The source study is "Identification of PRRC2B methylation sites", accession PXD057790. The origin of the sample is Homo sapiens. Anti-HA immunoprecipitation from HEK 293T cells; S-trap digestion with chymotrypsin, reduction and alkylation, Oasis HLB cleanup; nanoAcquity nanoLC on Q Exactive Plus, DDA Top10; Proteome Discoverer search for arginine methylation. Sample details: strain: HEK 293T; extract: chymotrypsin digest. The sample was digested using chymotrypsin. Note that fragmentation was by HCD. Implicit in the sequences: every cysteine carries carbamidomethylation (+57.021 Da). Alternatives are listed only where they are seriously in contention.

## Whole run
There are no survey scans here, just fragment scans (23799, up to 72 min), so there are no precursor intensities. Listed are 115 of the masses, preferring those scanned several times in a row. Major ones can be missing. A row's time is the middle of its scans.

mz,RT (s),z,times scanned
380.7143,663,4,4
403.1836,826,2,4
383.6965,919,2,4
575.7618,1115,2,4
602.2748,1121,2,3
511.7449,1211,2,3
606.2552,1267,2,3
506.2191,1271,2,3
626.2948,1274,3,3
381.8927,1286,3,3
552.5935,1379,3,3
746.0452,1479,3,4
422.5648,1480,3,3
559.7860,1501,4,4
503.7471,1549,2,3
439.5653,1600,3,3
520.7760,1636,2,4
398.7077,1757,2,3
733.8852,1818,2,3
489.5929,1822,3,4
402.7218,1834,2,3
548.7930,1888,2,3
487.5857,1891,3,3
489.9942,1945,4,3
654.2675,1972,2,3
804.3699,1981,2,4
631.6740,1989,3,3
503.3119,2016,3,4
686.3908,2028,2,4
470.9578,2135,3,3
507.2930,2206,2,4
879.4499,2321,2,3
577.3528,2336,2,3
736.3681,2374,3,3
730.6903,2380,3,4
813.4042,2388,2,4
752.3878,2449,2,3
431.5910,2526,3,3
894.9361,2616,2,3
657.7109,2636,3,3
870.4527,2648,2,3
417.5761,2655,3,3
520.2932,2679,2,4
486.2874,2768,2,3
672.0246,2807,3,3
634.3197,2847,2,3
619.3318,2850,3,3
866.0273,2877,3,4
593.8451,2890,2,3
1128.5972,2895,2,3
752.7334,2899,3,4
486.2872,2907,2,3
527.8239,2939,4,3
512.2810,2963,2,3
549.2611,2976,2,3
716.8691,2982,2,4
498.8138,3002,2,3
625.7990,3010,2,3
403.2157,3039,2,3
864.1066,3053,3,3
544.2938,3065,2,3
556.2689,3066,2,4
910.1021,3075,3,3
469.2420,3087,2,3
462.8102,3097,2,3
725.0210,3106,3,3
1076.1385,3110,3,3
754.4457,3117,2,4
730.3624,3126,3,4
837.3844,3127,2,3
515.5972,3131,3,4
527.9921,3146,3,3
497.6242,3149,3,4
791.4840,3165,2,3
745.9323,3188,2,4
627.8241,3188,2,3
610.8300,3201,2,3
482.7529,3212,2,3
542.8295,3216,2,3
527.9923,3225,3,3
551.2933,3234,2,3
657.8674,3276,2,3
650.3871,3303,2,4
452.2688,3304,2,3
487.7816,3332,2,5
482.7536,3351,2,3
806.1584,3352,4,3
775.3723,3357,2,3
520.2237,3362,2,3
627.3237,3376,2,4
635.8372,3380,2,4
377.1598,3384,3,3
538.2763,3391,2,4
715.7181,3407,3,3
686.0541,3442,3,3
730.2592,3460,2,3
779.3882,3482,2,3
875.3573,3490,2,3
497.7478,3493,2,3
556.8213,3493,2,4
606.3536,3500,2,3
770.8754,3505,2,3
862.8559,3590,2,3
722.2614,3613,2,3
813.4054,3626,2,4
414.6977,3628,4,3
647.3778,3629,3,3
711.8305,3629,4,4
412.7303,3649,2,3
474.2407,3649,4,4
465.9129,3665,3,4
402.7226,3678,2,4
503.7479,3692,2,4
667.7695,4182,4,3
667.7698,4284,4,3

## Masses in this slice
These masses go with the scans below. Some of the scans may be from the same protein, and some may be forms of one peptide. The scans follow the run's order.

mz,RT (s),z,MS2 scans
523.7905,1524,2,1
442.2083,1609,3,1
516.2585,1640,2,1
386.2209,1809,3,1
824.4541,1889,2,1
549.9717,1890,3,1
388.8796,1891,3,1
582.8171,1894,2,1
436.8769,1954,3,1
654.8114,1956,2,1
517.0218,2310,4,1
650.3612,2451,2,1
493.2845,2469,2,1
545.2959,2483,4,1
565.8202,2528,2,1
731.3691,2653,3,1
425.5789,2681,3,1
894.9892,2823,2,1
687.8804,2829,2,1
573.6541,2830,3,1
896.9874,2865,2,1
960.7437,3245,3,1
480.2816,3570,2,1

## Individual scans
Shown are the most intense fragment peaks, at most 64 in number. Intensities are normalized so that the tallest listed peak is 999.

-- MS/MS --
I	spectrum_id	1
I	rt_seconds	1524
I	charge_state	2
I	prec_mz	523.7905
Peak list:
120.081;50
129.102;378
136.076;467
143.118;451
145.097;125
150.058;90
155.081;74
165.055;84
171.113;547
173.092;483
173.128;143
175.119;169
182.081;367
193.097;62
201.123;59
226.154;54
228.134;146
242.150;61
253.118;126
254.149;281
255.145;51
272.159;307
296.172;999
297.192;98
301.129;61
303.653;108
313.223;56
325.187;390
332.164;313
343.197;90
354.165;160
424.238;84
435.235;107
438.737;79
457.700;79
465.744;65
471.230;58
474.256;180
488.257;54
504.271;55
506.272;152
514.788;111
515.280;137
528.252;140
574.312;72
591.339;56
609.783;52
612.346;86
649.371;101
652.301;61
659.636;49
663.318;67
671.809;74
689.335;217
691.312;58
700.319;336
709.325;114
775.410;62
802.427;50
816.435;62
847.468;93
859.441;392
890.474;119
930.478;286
Best candidate: VAGIDRYPR 0.99
Peak annotations: y1 at 175.119 | y3 at 435.235 | y4 at 591.339 | y4++ at 296.172 | y7++ at 438.737 | y8++ at 474.256 | b2 at 171.113 | b3 at 228.134 | b6 at 612.346 | b7 at 775.410 | y2-NH3 at 255.145 | y4-NH3 at 574.312 | y5-NH3 at 689.335 | y6-NH3 at 802.427 | y7-NH3 at 859.441 | y8-NH3 at 930.478 | y8-NH3++ at 465.744 | a2 at 143.118 | precursor-H2O++ at 514.788 | precursor-NH3++ at 515.280 | int. AGI at 242.150 | immonium Y at 136.076

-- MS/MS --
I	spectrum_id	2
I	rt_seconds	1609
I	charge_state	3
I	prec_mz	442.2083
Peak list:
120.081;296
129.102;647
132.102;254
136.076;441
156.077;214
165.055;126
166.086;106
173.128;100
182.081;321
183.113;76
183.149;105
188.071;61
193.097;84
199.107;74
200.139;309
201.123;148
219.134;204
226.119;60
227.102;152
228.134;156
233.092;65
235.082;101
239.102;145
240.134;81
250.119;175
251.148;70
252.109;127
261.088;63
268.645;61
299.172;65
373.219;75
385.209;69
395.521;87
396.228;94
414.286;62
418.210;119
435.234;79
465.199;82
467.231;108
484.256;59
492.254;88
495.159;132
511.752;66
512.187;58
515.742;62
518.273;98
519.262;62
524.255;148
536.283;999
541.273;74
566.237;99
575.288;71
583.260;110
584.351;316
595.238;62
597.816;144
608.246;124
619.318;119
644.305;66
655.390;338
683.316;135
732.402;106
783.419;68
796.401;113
Best candidate: NYNHLM(+15.99)PTRY 0.99
Peak annotations: y1 at 182.081 | y4 at 536.283 | y4++ at 268.645 | y5 at 683.316 | y6 at 796.401 | y7++ at 467.231 | y8++ at 524.255 | y4-H2O at 518.273 | y5-CH4SO at 619.318 | y6-CH4SO at 732.402 | y7-CH4SO++ at 435.234 | y8-CH4SO++ at 492.254 | y8-NH3++ at 515.742 | b2-NH3 at 261.088 | b4-NH3 at 512.187 | a2 at 250.119 | immonium Y at 136.076

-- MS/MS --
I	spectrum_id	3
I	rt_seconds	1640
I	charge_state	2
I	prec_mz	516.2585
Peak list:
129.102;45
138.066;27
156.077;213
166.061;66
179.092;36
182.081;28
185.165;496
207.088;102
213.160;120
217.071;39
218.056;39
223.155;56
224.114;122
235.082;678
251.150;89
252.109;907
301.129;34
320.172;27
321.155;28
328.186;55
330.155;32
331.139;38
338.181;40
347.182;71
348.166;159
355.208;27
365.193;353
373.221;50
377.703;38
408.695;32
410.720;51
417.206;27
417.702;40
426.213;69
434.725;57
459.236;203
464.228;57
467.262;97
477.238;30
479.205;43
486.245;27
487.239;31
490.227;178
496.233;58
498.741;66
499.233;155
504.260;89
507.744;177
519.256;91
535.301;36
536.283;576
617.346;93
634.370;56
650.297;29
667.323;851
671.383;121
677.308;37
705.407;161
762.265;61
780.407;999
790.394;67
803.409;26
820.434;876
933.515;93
Best candidate: NHLMPTRY 0.99
Peak annotations: y1 at 182.081 | y2 at 338.181 | y4 at 536.283 | y5 at 667.323 | y6 at 780.407 | y7++ at 459.236 | b2 at 252.109 | b3 at 365.193 | b4 at 496.233 | y2-H2O at 320.172 | y2-NH3 at 321.155 | y4-NH3 at 519.256 | y5-NH3 at 650.297 | b2-NH3 at 235.082 | b3-H2O at 347.182 | b3-NH3 at 348.166 | b4-NH3 at 479.205 | b6-NH3 at 677.308 | b7-NH3++ at 417.206 | a2 at 224.114 | precursor-NH3++ at 507.744 | int. HL-CO at 223.155 | int. HL at 251.150 | int. PTR at 355.208 | int. MPTR at 486.245

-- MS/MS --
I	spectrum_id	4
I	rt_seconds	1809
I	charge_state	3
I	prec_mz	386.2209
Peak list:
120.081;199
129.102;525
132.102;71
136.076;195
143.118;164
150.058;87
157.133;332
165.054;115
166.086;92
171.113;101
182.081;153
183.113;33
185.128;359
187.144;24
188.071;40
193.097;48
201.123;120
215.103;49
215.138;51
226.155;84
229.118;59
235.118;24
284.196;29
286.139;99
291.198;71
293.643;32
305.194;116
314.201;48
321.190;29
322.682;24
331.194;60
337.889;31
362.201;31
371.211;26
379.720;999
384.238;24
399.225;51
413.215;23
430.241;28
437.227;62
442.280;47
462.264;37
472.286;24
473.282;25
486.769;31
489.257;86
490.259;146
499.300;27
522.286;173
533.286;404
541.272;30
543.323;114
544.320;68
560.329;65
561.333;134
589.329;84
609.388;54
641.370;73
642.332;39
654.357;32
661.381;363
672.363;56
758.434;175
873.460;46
Best candidate: LAVDPKGRAVM 0.99
Peak annotations: y1 at 150.058 | y5 at 533.286 | y6 at 661.381 | y6++ at 331.194 | y7 at 758.434 | y7++ at 379.720 | y8 at 873.460 | y9++ at 486.769 | y10++ at 522.286 | b2 at 185.128 | b3 at 284.196 | b4 at 399.225 | y6-NH3++ at 322.682 | y7-NH3++ at 371.211 | a2 at 157.133 | int. AV-CO at 143.118 | int. AV at 171.113 | int. VD at 215.103 | int. PK at 226.155 | int. AVD at 286.139 | int. GRAV at 384.238

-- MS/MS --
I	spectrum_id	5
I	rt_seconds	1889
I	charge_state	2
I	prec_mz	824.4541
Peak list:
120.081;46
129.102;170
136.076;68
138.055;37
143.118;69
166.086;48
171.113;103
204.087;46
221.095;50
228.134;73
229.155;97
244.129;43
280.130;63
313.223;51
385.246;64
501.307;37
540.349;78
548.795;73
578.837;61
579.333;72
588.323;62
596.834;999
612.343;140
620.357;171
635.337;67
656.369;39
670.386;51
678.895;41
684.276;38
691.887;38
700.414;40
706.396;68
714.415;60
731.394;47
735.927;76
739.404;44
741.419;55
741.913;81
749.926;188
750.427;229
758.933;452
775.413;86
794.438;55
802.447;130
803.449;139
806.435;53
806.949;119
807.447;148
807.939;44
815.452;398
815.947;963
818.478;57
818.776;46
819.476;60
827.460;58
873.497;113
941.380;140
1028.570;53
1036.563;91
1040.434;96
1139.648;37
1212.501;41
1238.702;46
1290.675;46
Compared with scan 1, the neutral mass is about 601.33 Da heavier. The peaks in common include scan 1's b2, b3, b6 and b7. Shifted by that mass, divided by the ion's charge: that scan's y3 to 1036.563 (y9 here), y4++ to 596.834 (y10++ here), y7++ to 739.404 (y13++ here).
Best candidate: VAGIDRYPRKVTAAM 0.99
Peak annotations: y2 at 221.095 | y8 at 873.497 | y9 at 1036.563 | y10++ at 596.834 | y13++ at 739.404 | b2 at 171.113 | b3 at 228.134 | b6 at 612.343 | b7 at 775.413 | b9 at 1028.570 | b10++ at 578.837 | b12++ at 678.895 | b13++ at 714.415 | b14++ at 749.926 | y10-NH3++ at 588.323 | y11-NH3 at 1290.675 | b10-NH3 at 1139.648 | b11-NH3 at 1238.702 | b12-NH3++ at 670.386 | b14-NH3++ at 741.419 | a2 at 143.118 | precursor-H2O++ at 815.452 | precursor-NH3++ at 815.947 | int. TAA at 244.129 | immonium Y at 136.076 | b10++ 13C at 579.333 | b14++ 13C at 750.427

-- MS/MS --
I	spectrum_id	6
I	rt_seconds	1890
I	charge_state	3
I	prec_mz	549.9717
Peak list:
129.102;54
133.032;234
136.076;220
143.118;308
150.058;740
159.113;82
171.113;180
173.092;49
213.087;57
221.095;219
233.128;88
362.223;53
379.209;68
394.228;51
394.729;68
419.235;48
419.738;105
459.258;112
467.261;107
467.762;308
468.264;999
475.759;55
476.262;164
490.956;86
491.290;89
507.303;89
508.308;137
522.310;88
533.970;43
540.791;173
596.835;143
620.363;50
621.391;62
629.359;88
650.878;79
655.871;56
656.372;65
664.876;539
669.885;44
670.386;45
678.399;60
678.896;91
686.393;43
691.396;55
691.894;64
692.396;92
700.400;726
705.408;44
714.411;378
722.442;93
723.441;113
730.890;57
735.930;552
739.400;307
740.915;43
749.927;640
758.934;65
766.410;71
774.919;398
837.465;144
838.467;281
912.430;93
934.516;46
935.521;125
Same neutral mass as scan 5, at another charge and at about the same time. Shared peaks include scan 5's b2, b12++, b13++, b14++, y2, y10++ and y13++.
Best candidate: VAGIDRYPRKVTAAM 0.90
Peak annotations: y1 at 150.058 | y2 at 221.095 | y10++ at 596.835 | y13++ at 739.400 | y14++ at 774.919 | b2 at 171.113 | b12++ at 678.896 | b13++ at 714.411 | b14++ at 749.927 | y13-NH3++ at 730.890 | y14-NH3++ at 766.410 | b12-H2O++ at 669.885 | b13-H2O++ at 705.408 | a2 at 143.118 | immonium Y at 136.076 | b12-H2O++ 13C at 670.386

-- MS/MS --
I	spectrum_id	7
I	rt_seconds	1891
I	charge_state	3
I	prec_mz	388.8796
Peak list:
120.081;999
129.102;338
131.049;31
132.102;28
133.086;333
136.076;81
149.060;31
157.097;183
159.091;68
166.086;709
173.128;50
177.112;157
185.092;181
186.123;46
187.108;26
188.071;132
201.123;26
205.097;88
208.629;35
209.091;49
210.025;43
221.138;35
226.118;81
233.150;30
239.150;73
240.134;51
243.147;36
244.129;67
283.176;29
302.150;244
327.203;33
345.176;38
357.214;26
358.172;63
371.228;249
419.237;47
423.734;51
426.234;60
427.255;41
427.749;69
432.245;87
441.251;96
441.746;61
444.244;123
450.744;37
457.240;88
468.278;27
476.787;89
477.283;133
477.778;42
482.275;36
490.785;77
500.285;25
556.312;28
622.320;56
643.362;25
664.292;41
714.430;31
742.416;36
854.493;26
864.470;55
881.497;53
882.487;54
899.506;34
Best candidate: DKTVVNKDVF 0.99
Peak annotations: y1 at 166.086 | y5 at 622.320 | b2 at 244.129 | b3 at 345.176 | b4 at 444.244 | b8++ at 450.744 | b9++ at 500.285 | b2-H2O at 226.118 | b4-H2O at 426.234 | int. NKD at 358.172 | int. VNKD at 457.240 | immonium F at 120.081

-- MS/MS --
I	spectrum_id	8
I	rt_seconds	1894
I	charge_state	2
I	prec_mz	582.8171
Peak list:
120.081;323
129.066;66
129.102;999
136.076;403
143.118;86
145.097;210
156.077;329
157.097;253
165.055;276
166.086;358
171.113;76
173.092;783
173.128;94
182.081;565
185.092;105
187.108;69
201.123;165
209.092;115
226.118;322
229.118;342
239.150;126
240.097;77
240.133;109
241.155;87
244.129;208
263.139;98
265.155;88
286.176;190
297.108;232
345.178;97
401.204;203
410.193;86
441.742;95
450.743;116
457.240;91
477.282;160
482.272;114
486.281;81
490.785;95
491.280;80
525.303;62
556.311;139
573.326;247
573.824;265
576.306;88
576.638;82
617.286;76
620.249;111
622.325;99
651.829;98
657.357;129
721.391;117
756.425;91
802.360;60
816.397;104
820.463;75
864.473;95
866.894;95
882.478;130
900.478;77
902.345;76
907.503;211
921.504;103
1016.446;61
Same neutral mass as scan 7, at another charge and at about the same time. Shared peaks include scan 7's b2, b3, b8++, y1 and y5.
Best candidate: DKTVVNKDVF 0.99
Peak annotations: y1 at 166.086 | y2 at 265.155 | y5 at 622.325 | y6 at 721.391 | y7 at 820.463 | y8 at 921.504 | y9++ at 525.303 | b2 at 244.129 | b3 at 345.178 | b6 at 657.357 | b8 at 900.478 | b8++ at 450.743 | b2-H2O at 226.118 | b8-H2O++ at 441.742 | int. VNKD at 457.240 | immonium F at 120.081

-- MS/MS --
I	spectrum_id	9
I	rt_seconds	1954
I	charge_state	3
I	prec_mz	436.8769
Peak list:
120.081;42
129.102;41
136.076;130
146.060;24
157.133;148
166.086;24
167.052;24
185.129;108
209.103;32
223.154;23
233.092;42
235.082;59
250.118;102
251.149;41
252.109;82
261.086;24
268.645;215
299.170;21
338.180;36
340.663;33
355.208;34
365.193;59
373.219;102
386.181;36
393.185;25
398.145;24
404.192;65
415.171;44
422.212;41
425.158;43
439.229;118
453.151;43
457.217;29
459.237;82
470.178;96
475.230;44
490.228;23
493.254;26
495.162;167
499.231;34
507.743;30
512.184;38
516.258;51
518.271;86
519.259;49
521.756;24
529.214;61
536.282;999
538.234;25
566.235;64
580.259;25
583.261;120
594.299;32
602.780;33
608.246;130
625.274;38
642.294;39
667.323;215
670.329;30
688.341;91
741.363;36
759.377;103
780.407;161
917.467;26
Relative to scan 2, the neutral mass is about 15.99 Da lighter. Recurring here: scan 2's y4 and y4++. Moved by the same mass, divided by the ion's charge: that scan's y5 to 667.323, y6 to 780.407, y7++ to 459.237, y8++ to 516.258.
Best candidate: NYNHLMPTRY 0.99
Peak annotations: y2 at 338.180 | y3 at 439.229 | y4 at 536.282 | y4++ at 268.645 | y5 at 667.323 | y6 at 780.407 | y7 at 917.467 | y7++ at 459.237 | y8++ at 516.258 | b4 at 529.214 | b5 at 642.294 | y4-H2O at 518.271 | y4-NH3 at 519.259 | y8-NH3++ at 507.743 | b2-NH3 at 261.086 | b4-NH3 at 512.184 | b5-NH3 at 625.274 | a2 at 250.118 | int. HL-CO at 223.154 | int. HL at 251.149 | int. NH at 252.109 | int. PTR at 355.208 | int. NHL at 365.193 | int. YNH at 415.171 | immonium Y at 136.076
Further peaks fit a co-eluting peptide: IANVAHTF/2 at m/z 436.74, with y1 at 166.086 | b2 at 185.129 | b3 at 299.170 | y3 at 404.192 | y4 at 475.230 | y6 at 688.341 | y7 at 759.377

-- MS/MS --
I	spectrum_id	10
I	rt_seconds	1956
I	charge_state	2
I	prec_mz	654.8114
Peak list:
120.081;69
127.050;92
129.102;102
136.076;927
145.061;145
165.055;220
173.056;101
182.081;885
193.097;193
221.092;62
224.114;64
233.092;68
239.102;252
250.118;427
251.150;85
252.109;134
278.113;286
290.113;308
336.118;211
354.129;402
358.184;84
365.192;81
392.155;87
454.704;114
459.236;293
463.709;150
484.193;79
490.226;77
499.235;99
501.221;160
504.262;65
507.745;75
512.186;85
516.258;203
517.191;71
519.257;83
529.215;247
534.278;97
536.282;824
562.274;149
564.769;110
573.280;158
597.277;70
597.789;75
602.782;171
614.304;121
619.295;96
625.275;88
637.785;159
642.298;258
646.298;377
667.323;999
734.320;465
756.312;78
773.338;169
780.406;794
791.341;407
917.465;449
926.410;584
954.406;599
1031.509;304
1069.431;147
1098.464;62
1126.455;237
The same neutral mass as scan 9, in a different charge state and at about the same time. Recurring here: that scan's b4, b5, y4, y5, y6, y7, y7++ and y8++.
Best candidate: NYNHLMPTRY 0.99
Peak annotations: y1 at 182.081 | y4 at 536.282 | y5 at 667.323 | y6 at 780.406 | y7 at 917.465 | y7++ at 459.236 | y8 at 1031.509 | y8++ at 516.258 | y9++ at 597.789 | b2 at 278.113 | b3 at 392.155 | b4 at 529.215 | b5 at 642.298 | b6 at 773.338 | y4-NH3 at 519.257 | y8-NH3++ at 507.745 | b4-NH3 at 512.186 | b5-NH3 at 625.275 | b6-NH3 at 756.312 | b8-NH3 at 954.406 | a2 at 250.118 | a4 at 501.221 | a5 at 614.304 | precursor-NH3++ at 646.298 | int. NH-CO at 224.114 | int. HL at 251.150 | int. NH at 252.109 | int. NHL at 365.192 | immonium Y at 136.076

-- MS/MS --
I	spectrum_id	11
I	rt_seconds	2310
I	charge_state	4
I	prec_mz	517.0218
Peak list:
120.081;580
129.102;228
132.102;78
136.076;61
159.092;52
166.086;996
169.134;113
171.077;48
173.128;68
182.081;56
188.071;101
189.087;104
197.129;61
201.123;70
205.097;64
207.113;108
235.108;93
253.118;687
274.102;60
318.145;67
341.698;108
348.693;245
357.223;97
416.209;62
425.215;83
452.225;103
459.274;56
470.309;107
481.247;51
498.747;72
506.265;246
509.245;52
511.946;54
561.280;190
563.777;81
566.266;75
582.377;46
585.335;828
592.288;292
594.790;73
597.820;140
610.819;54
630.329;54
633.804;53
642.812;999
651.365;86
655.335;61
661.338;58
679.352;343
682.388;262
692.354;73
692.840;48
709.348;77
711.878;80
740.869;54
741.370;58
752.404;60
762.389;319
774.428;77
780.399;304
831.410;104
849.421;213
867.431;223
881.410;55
Best candidate: RTVLDPVTGDLSDTRTRY 0.99
Peak annotations: y1 at 182.081 | y5++ at 348.693 | y8++ at 506.265 | y9++ at 563.777 | y10++ at 592.288 | y11++ at 642.812 | y13++ at 740.869 | b3 at 357.223 | b4 at 470.309 | b5 at 585.335 | b6 at 682.388 | b6++ at 341.698 | y5-NH3 at 679.352 | y7-NH3 at 881.410 | y11-H2O++ at 633.804 | int. TGD at 274.102 | immonium Y at 136.076 | y13++ 13C at 741.370

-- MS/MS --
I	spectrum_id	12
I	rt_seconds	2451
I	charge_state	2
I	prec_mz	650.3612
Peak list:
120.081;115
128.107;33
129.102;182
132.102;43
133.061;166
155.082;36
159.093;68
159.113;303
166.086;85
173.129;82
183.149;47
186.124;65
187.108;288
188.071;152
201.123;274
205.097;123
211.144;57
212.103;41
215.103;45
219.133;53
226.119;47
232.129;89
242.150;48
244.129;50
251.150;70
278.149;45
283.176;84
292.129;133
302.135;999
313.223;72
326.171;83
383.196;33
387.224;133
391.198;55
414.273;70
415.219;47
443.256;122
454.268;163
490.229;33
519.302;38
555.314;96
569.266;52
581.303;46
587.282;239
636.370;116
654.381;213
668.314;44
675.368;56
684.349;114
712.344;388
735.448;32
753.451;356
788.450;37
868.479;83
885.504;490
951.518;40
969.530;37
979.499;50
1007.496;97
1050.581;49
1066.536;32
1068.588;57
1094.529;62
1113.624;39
Best candidate: SVDIPLDKTVVN 0.99
Peak annotations: y1 at 133.061 | y2 at 232.129 | y6 at 675.368 | y7 at 788.450 | y8 at 885.504 | y8++ at 443.256 | y10 at 1113.624 | b2 at 187.108 | b3 at 302.135 | b4 at 415.219 | b8 at 868.479 | b9 at 969.530 | b10 at 1068.588 | y2-NH3 at 215.103 | b9-H2O at 951.518 | b10-H2O at 1050.581 | a2 at 159.113 | a4 at 387.224 | int. DIP at 326.171 | int. PLDK at 454.268 | int. PLDKT at 555.314 | int. PLDKTV at 654.381

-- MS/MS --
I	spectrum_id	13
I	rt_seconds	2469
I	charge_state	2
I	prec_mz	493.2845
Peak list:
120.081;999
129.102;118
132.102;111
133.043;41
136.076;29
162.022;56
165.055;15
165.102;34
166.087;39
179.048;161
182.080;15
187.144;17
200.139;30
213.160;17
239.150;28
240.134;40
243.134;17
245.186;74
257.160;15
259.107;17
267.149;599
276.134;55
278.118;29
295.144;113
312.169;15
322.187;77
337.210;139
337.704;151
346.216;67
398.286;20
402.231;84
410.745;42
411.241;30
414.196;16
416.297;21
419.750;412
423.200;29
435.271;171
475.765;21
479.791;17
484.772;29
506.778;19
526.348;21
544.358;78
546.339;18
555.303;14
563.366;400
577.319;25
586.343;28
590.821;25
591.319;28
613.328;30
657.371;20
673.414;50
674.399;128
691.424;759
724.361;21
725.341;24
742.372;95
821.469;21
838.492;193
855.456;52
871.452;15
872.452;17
Best candidate: FFQKLRF 0.99
Peak annotations: y1 at 166.087 | y2 at 322.187 | y3 at 435.271 | y4 at 563.366 | y5 at 691.424 | y5++ at 346.216 | y6 at 838.492 | y6++ at 419.750 | b2 at 295.144 | b3 at 423.200 | b6++ at 410.745 | y4-NH3 at 546.339 | y5-NH3 at 674.399 | y5-NH3++ at 337.704 | y6-NH3 at 821.469 | y6-NH3++ at 411.241 | b6-NH3++ at 402.231 | a2 at 267.149 | precursor-NH3++ at 484.772 | int. QK at 257.160 | int. FQ at 276.134 | int. KLR at 398.286 | int. QKLR at 526.348 | immonium F at 120.081

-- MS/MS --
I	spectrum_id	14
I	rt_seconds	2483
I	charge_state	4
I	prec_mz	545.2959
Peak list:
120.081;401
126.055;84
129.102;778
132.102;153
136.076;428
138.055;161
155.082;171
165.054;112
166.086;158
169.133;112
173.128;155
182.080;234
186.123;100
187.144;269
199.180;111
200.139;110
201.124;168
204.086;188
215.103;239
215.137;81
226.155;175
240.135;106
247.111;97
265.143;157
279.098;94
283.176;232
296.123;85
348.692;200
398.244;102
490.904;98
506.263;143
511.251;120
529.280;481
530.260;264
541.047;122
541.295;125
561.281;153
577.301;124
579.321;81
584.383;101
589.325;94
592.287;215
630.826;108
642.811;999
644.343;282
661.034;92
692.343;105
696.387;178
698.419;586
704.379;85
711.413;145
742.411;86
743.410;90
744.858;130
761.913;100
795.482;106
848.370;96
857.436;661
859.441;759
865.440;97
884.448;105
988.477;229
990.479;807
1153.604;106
Against scan 11, the neutral mass is about 113.10 Da heavier. Recurring here: scan 11's y1, y5++, y8++, y10++ and y11++. Moved by the same mass, divided by the ion's charge: scan 11's b5 to 698.419 (b6 here), b6++ to 398.244 (b7++ here).
Best candidate: LRTVLDPVTGDLSDTRTRY 0.90
Peak annotations: y1 at 182.080 | y5++ at 348.692 | y8++ at 506.263 | y10++ at 592.287 | y11++ at 642.811 | y12++ at 692.343 | b3++ at 186.123 | b6 at 698.419 | b7++ at 398.244 | immonium Y at 136.076

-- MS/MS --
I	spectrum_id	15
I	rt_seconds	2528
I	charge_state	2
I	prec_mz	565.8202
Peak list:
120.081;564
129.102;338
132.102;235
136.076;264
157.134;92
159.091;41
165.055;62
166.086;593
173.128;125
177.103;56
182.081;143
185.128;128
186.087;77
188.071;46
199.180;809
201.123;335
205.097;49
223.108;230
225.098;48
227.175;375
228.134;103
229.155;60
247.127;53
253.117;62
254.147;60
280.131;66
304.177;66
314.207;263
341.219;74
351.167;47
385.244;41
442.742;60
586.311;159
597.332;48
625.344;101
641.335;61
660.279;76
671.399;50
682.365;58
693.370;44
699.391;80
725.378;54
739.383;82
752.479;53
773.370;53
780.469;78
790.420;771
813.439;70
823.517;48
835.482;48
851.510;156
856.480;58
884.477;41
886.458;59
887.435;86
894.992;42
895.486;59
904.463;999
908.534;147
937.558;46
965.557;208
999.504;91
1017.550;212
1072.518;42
Best candidate: ILNPRSVAGGF 0.99
Peak annotations: y1 at 166.086 | y2 at 223.108 | y3 at 280.131 | y4 at 351.167 | y7 at 693.370 | y8 at 790.420 | y9 at 904.463 | y10 at 1017.550 | b2 at 227.175 | b3 at 341.219 | b7 at 780.469 | b8 at 851.510 | b9 at 908.534 | b10 at 965.557 | y2-H2O at 205.097 | y9-H2O at 886.458 | y9-NH3 at 887.435 | a2 at 199.180 | a7 at 752.479 | a8 at 823.517 | a10 at 937.558 | int. AGG at 186.087 | int. LN at 228.134 | immonium F at 120.081

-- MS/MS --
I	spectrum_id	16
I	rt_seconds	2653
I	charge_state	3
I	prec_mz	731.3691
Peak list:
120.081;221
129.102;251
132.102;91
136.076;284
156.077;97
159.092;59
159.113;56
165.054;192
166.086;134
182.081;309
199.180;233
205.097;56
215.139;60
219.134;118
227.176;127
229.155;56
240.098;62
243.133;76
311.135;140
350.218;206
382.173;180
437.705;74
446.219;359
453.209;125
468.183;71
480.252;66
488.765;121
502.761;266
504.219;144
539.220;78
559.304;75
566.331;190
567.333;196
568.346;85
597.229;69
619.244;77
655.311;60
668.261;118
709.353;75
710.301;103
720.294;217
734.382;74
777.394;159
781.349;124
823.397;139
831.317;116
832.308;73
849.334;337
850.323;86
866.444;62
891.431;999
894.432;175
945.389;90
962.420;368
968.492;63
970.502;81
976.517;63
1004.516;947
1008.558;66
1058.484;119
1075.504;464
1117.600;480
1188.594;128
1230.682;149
Best candidate: VIHPESNNLIIIETDHNAY 0.99
Peak annotations: y1 at 182.081 | y4 at 504.219 | y5 at 619.244 | y6 at 720.294 | y7 at 849.334 | y8 at 962.420 | y9 at 1075.504 | y10 at 1188.594 | b3 at 350.218 | b7 at 777.394 | b8 at 891.431 | b8++ at 446.219 | b9 at 1004.516 | b9++ at 502.761 | b10 at 1117.600 | b10++ at 559.304 | b11 at 1230.682 | b17++ at 970.502 | y7-NH3 at 832.308 | y8-NH3 at 945.389 | y9-NH3 at 1058.484 | b8-NH3++ at 437.705 | a9 at 976.517 | int. LI-CO at 199.180 | int. IE-CO at 215.139 | int. LI at 227.176 | int. IE at 243.133 | int. TDHN at 468.183 | immonium Y at 136.076

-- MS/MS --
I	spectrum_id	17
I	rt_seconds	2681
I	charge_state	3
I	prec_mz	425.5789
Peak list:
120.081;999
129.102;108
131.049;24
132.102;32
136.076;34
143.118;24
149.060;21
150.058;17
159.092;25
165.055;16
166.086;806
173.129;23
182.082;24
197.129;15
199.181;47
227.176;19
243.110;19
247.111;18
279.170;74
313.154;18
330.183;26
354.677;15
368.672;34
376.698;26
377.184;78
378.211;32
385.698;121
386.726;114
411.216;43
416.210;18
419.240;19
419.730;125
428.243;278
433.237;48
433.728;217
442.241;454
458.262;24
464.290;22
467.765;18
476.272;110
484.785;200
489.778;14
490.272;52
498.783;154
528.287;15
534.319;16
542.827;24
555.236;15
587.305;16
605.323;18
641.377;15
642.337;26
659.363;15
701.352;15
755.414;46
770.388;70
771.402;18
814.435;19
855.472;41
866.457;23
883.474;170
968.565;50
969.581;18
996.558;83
Best candidate: KRNENQLIIF 0.99
Peak annotations: y1 at 166.086 | y2 at 279.170 | b4 at 528.287 | b5 at 642.337 | b6 at 770.388 | b6++ at 385.698 | b7 at 883.474 | b7++ at 442.241 | b8 at 996.558 | b8++ at 498.783 | b5-NH3++ at 313.154 | b6-NH3++ at 377.184 | b7-H2O++ at 433.237 | b7-NH3++ at 433.728 | b8-H2O++ at 489.778 | b8-NH3++ at 490.272 | a8 at 968.565 | int. LI-CO at 199.181 | int. LI at 227.176 | int. NQ at 243.110 | immonium F at 120.081

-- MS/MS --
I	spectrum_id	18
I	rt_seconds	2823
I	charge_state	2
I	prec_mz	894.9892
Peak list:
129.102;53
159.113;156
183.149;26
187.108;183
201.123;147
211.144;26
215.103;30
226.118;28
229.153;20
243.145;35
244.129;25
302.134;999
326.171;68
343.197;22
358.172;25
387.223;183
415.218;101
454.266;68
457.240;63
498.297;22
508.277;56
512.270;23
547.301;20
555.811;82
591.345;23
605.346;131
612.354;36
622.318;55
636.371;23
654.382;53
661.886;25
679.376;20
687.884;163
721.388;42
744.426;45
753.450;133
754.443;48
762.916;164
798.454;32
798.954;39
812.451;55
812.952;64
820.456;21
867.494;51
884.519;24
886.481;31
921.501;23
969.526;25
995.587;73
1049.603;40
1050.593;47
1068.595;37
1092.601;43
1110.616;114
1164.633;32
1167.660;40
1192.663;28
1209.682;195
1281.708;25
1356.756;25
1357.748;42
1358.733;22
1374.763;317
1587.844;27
Against scan 12, this peptide measures about 489.26 Da heavier. Recurring here: that scan's b2, b3, b4, b9 and b10. Shifted by that mass, divided by the ion's charge: scan 12's y1 to 622.318 (y5 here), y2 to 721.388 (y6 here), y6 to 1164.633 (y10 here), y8 to 1374.763 (y12 here), y8++ to 687.884 (y12++ here).
Best candidate: SVDIPLDKTVVNKDVF 0.99
Peak annotations: y4 at 508.277 | y5 at 622.318 | y6 at 721.388 | y7 at 820.456 | y8 at 921.501 | y9 at 1049.603 | y10 at 1164.633 | y12 at 1374.763 | y12++ at 687.884 | y13++ at 744.426 | b2 at 187.108 | b3 at 302.134 | b4 at 415.218 | b5 at 512.270 | b9 at 969.526 | b10 at 1068.595 | b11 at 1167.660 | b12 at 1281.708 | b14++ at 762.916 | b15++ at 812.451 | y12-H2O at 1356.756 | y12-NH3++ at 679.376 | a2 at 159.113 | a4 at 387.223 | precursor-NH3++ at 886.481 | int. IP-CO at 183.149 | int. TV at 201.123 | int. IP at 211.144 | int. VD at 215.103 | int. NK at 243.145 | int. DK at 244.129 | int. DIP at 326.171 | int. KDV at 343.197 | int. NKD at 358.172 | int. PLDK at 454.266 | int. VNKD at 457.240 | int. PLDKTV at 654.382 | b15++ 13C at 812.952 | y12-H2O 13C at 1357.748

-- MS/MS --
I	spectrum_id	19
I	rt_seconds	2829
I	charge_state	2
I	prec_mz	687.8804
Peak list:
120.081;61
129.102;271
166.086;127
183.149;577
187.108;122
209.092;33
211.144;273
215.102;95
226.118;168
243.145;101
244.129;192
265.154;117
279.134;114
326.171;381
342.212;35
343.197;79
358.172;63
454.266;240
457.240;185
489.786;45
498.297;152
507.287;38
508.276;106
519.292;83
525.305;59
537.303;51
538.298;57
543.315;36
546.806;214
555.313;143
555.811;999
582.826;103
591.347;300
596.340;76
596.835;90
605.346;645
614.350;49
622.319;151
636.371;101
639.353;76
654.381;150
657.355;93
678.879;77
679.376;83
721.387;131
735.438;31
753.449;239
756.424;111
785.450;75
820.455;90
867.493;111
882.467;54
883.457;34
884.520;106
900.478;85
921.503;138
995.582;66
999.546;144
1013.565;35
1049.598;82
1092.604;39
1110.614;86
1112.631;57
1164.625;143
Relative to scan 8, the neutral mass is about 210.13 Da heavier. Shared peaks include scan 8's y1, y2, y5, y6, y7, y8 and y9++. Shifted by that mass, divided by the ion's charge: scan 8's b2 to 454.266 (b4 here), b3 to 555.313 (b5 here), b6 to 867.493 (b8 here), b8 to 1110.614 (b10 here), b8++ to 555.811 (b10++ here).
Best candidate: PLDKTVVNKDVF 0.90
Peak annotations: y1 at 166.086 | y2 at 265.154 | y4 at 508.276 | y5 at 622.319 | y6 at 721.387 | y7 at 820.455 | y8 at 921.503 | y9 at 1049.598 | y9++ at 525.305 | y10 at 1164.625 | y11++ at 639.353 | b2 at 211.144 | b3 at 326.171 | b4 at 454.266 | b5 at 555.313 | b6 at 654.381 | b7 at 753.449 | b8 at 867.493 | b9 at 995.582 | b9++ at 498.297 | b10 at 1110.614 | b10++ at 555.811 | b11++ at 605.346 | b5-H2O at 537.303 | b6-H2O at 636.371 | b7-H2O at 735.438 | b9-NH3++ at 489.786 | b10-H2O at 1092.604 | b10-H2O++ at 546.806 | b11-H2O++ at 596.340 | b11-NH3++ at 596.835 | a2 at 183.149 | precursor-H2O++ at 678.879 | precursor-NH3++ at 679.376 | int. DV-CO at 187.108 | int. DV at 215.102 | int. NK at 243.145 | int. DK at 244.129 | int. VNK at 342.212 | int. KDV at 343.197 | int. NKD at 358.172 | int. VNKD at 457.240 | immonium F at 120.081

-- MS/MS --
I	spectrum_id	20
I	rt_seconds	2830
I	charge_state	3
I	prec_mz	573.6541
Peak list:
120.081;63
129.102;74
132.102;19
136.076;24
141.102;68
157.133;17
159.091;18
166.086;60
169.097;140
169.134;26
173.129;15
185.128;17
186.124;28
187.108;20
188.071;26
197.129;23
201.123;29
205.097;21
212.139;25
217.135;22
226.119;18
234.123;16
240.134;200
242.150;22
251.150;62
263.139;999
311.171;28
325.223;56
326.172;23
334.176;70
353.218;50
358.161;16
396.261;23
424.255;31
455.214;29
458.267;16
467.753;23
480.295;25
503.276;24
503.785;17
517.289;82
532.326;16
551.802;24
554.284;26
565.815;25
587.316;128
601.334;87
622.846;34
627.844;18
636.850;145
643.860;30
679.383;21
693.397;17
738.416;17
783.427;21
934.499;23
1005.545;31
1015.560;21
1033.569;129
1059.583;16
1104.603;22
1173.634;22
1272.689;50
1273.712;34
Best candidate: LHKTPVEEVPAAIAPF 0.99
Peak annotations: y1 at 166.086 | y2 at 263.139 | y3 at 334.176 | b2 at 251.150 | b4 at 480.295 | b8 at 934.499 | b8++ at 467.753 | b9 at 1033.569 | b9++ at 517.289 | b10++ at 565.815 | b11++ at 601.334 | b12 at 1272.689 | b12++ at 636.850 | b13++ at 693.397 | b9-H2O at 1015.560 | b12-H2O++ at 627.844 | int. PA-CO at 141.102 | int. AI-CO at 157.133 | int. PA at 169.097 | int. PV-CO at 169.134 | int. AI at 185.128 | int. PV at 197.129 | int. PAA at 240.134 | int. PVE at 326.172 | int. PAAI at 353.218 | int. VEE at 358.161 | int. PAAIA at 424.255 | int. PVEE at 455.214 | int. PVEEV at 554.284 | immonium F at 120.081

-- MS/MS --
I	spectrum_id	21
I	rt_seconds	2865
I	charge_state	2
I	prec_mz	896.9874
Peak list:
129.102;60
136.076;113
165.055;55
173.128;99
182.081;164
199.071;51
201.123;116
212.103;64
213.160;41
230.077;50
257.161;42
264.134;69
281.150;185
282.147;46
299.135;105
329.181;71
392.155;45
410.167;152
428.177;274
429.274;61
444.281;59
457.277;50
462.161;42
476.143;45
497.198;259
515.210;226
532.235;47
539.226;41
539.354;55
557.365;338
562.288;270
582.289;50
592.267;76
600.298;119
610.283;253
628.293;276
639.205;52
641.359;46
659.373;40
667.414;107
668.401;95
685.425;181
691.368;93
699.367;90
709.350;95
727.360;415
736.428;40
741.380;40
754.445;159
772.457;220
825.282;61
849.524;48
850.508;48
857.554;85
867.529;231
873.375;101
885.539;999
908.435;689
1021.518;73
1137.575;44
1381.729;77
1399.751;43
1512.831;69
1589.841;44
Best candidate: SLQKTTLIPGGSESLVY 0.99
Peak annotations: y1 at 182.081 | y2 at 281.150 | y9 at 908.435 | y10 at 1021.518 | b2 at 201.123 | b3 at 329.181 | b4 at 457.277 | b6 at 659.373 | b7 at 772.457 | b8 at 885.539 | b14 at 1399.751 | b15 at 1512.831 | b6-H2O at 641.359 | b7-H2O at 754.445 | b8-H2O at 867.529 | b14-H2O at 1381.729 | b14-H2O++ at 691.368 | a2 at 173.128 | int. PGG at 212.103 | int. LV at 213.160 | int. QK at 257.161 | int. PGGS at 299.135 | int. PGGSE at 428.177 | int. TTLI at 429.274 | int. KTTL at 444.281 | int. PGGSES at 515.210 | immonium Y at 136.076

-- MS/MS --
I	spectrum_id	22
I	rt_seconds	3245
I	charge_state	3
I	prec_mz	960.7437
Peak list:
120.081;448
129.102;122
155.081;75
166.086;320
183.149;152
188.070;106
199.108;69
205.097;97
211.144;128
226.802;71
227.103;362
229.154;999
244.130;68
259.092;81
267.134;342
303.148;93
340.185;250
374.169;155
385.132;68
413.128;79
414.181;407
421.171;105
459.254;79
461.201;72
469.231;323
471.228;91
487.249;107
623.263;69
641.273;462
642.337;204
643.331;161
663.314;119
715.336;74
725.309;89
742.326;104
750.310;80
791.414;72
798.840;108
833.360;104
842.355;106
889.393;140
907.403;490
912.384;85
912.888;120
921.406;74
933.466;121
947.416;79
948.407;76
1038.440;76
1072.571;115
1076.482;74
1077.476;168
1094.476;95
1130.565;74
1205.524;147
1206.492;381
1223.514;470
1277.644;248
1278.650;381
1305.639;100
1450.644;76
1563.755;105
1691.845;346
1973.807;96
Best candidate: QIAHLGDDDEEPEFSSAMPLEEGDTF at M+1 0.90
Peak annotations: y1 at 166.086 | y2 at 267.134 | y8 at 907.403 | y9 at 1038.440 | b10 at 1094.476 | b11 at 1223.514 | b13++ at 725.309 | b14++ at 798.840 | b15++ at 842.355 | y4-H2O at 421.171 | y8-H2O at 889.393 | b9-H2O at 947.416 | b9-NH3 at 948.407 | b11-NH3 at 1206.492 | b15-H2O++ at 833.360 | b17-H2O++ at 912.384 | b17-NH3++ at 912.888 | int. PLE at 340.185 | int. PEF at 374.169 | int. PEFS at 461.201 | int. PLEE at 469.231 | int. MPLE at 471.228 | int. PLEEGD at 641.273 | immonium F at 120.081

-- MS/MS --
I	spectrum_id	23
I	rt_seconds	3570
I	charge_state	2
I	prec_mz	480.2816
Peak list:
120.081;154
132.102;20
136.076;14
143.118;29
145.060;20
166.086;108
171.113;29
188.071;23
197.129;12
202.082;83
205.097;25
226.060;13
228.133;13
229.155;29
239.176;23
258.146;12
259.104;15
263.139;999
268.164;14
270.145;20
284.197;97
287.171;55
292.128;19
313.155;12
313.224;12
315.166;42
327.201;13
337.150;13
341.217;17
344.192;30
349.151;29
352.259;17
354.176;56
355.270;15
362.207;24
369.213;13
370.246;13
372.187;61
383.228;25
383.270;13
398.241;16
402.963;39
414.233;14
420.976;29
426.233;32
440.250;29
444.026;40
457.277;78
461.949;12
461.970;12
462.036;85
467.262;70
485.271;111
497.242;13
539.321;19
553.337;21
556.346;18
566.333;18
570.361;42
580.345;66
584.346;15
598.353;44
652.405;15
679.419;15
Best candidate: SGGIGILVPF 0.99
Peak annotations: y1 at 166.086 | y2 at 263.139 | y3 at 362.207 | b2 at 145.060 | b3 at 202.082 | b4 at 315.166 | b5 at 372.187 | b6 at 485.271 | b7 at 598.353 | b5-H2O at 354.176 | b6-H2O at 467.262 | b7-H2O at 580.345 | b8-H2O at 679.419 | a4 at 287.171 | a5 at 344.192 | a6 at 457.277 | a7 at 570.361 | int. GI-CO at 143.118 | int. GI at 171.113 | int. VP at 197.129 | int. GGI at 228.133 | int. IGI at 284.197 | int. GIGI at 341.217 | immonium F at 120.081

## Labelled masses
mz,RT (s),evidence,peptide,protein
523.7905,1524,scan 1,VAGIDRYPR,RPL27
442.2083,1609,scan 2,NYNHLM(+15.99)PTRY,RPL27
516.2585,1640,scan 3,NHLMPTRY,RPL27
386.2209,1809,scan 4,LAVDPKGRAVM,SF3B3
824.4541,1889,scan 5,VAGIDRYPRKVTAAM,RPL27
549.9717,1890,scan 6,VAGIDRYPRKVTAAM,RPL27
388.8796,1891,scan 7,DKTVVNKDVF,RPL27
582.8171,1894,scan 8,DKTVVNKDVF,RPL27
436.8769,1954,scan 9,NYNHLMPTRY,RPL27
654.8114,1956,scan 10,NYNHLMPTRY,RPL27
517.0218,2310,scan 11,RTVLDPVTGDLSDTRTRY,SF3B3
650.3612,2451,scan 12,SVDIPLDKTVVN,RPL27
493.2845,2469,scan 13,FFQKLRF,RPL27
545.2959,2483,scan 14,LRTVLDPVTGDLSDTRTRY,SF3B3
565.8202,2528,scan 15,ILNPRSVAGGF,SF3B3
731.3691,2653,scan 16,VIHPESNNLIIIETDHNAY,SF3B3
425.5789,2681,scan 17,KRNENQLIIF,SF3B3
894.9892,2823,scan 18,SVDIPLDKTVVNKDVF,RPL27
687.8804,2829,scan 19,PLDKTVVNKDVF,RPL27
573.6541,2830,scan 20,LHKTPVEEVPAAIAPF,SF3B3
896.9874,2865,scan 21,SLQKTTLIPGGSESLVY,SF3B3
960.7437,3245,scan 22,QIAHLGDDDEEPEFSSAMPLEEGDTF at M+1,SF3B3
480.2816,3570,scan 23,SGGIGILVPF,SF3B3

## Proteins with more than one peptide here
- Scans 1, 2, 3, 5, 6, 7, 8, 9, 10, 12, 13, 18 and 19: 9 peptides of Large ribosomal subunit protein eL27 (RPL27, P61353). These scans cover residues 43-57, 76-101 and 130-136 of its 136 residues.
- Scans 4, 11, 14, 15, 16, 17, 20, 21, 22 and 23: 10 peptides of Splicing factor 3B subunit 3 (SF3B3, Q15393). These scans cover residues 121-131, 360-385, 675-693, 789-807, 914-924, 940-955, 1015-1024, 1103-1119 and 1123-1132 of its 1217 residues.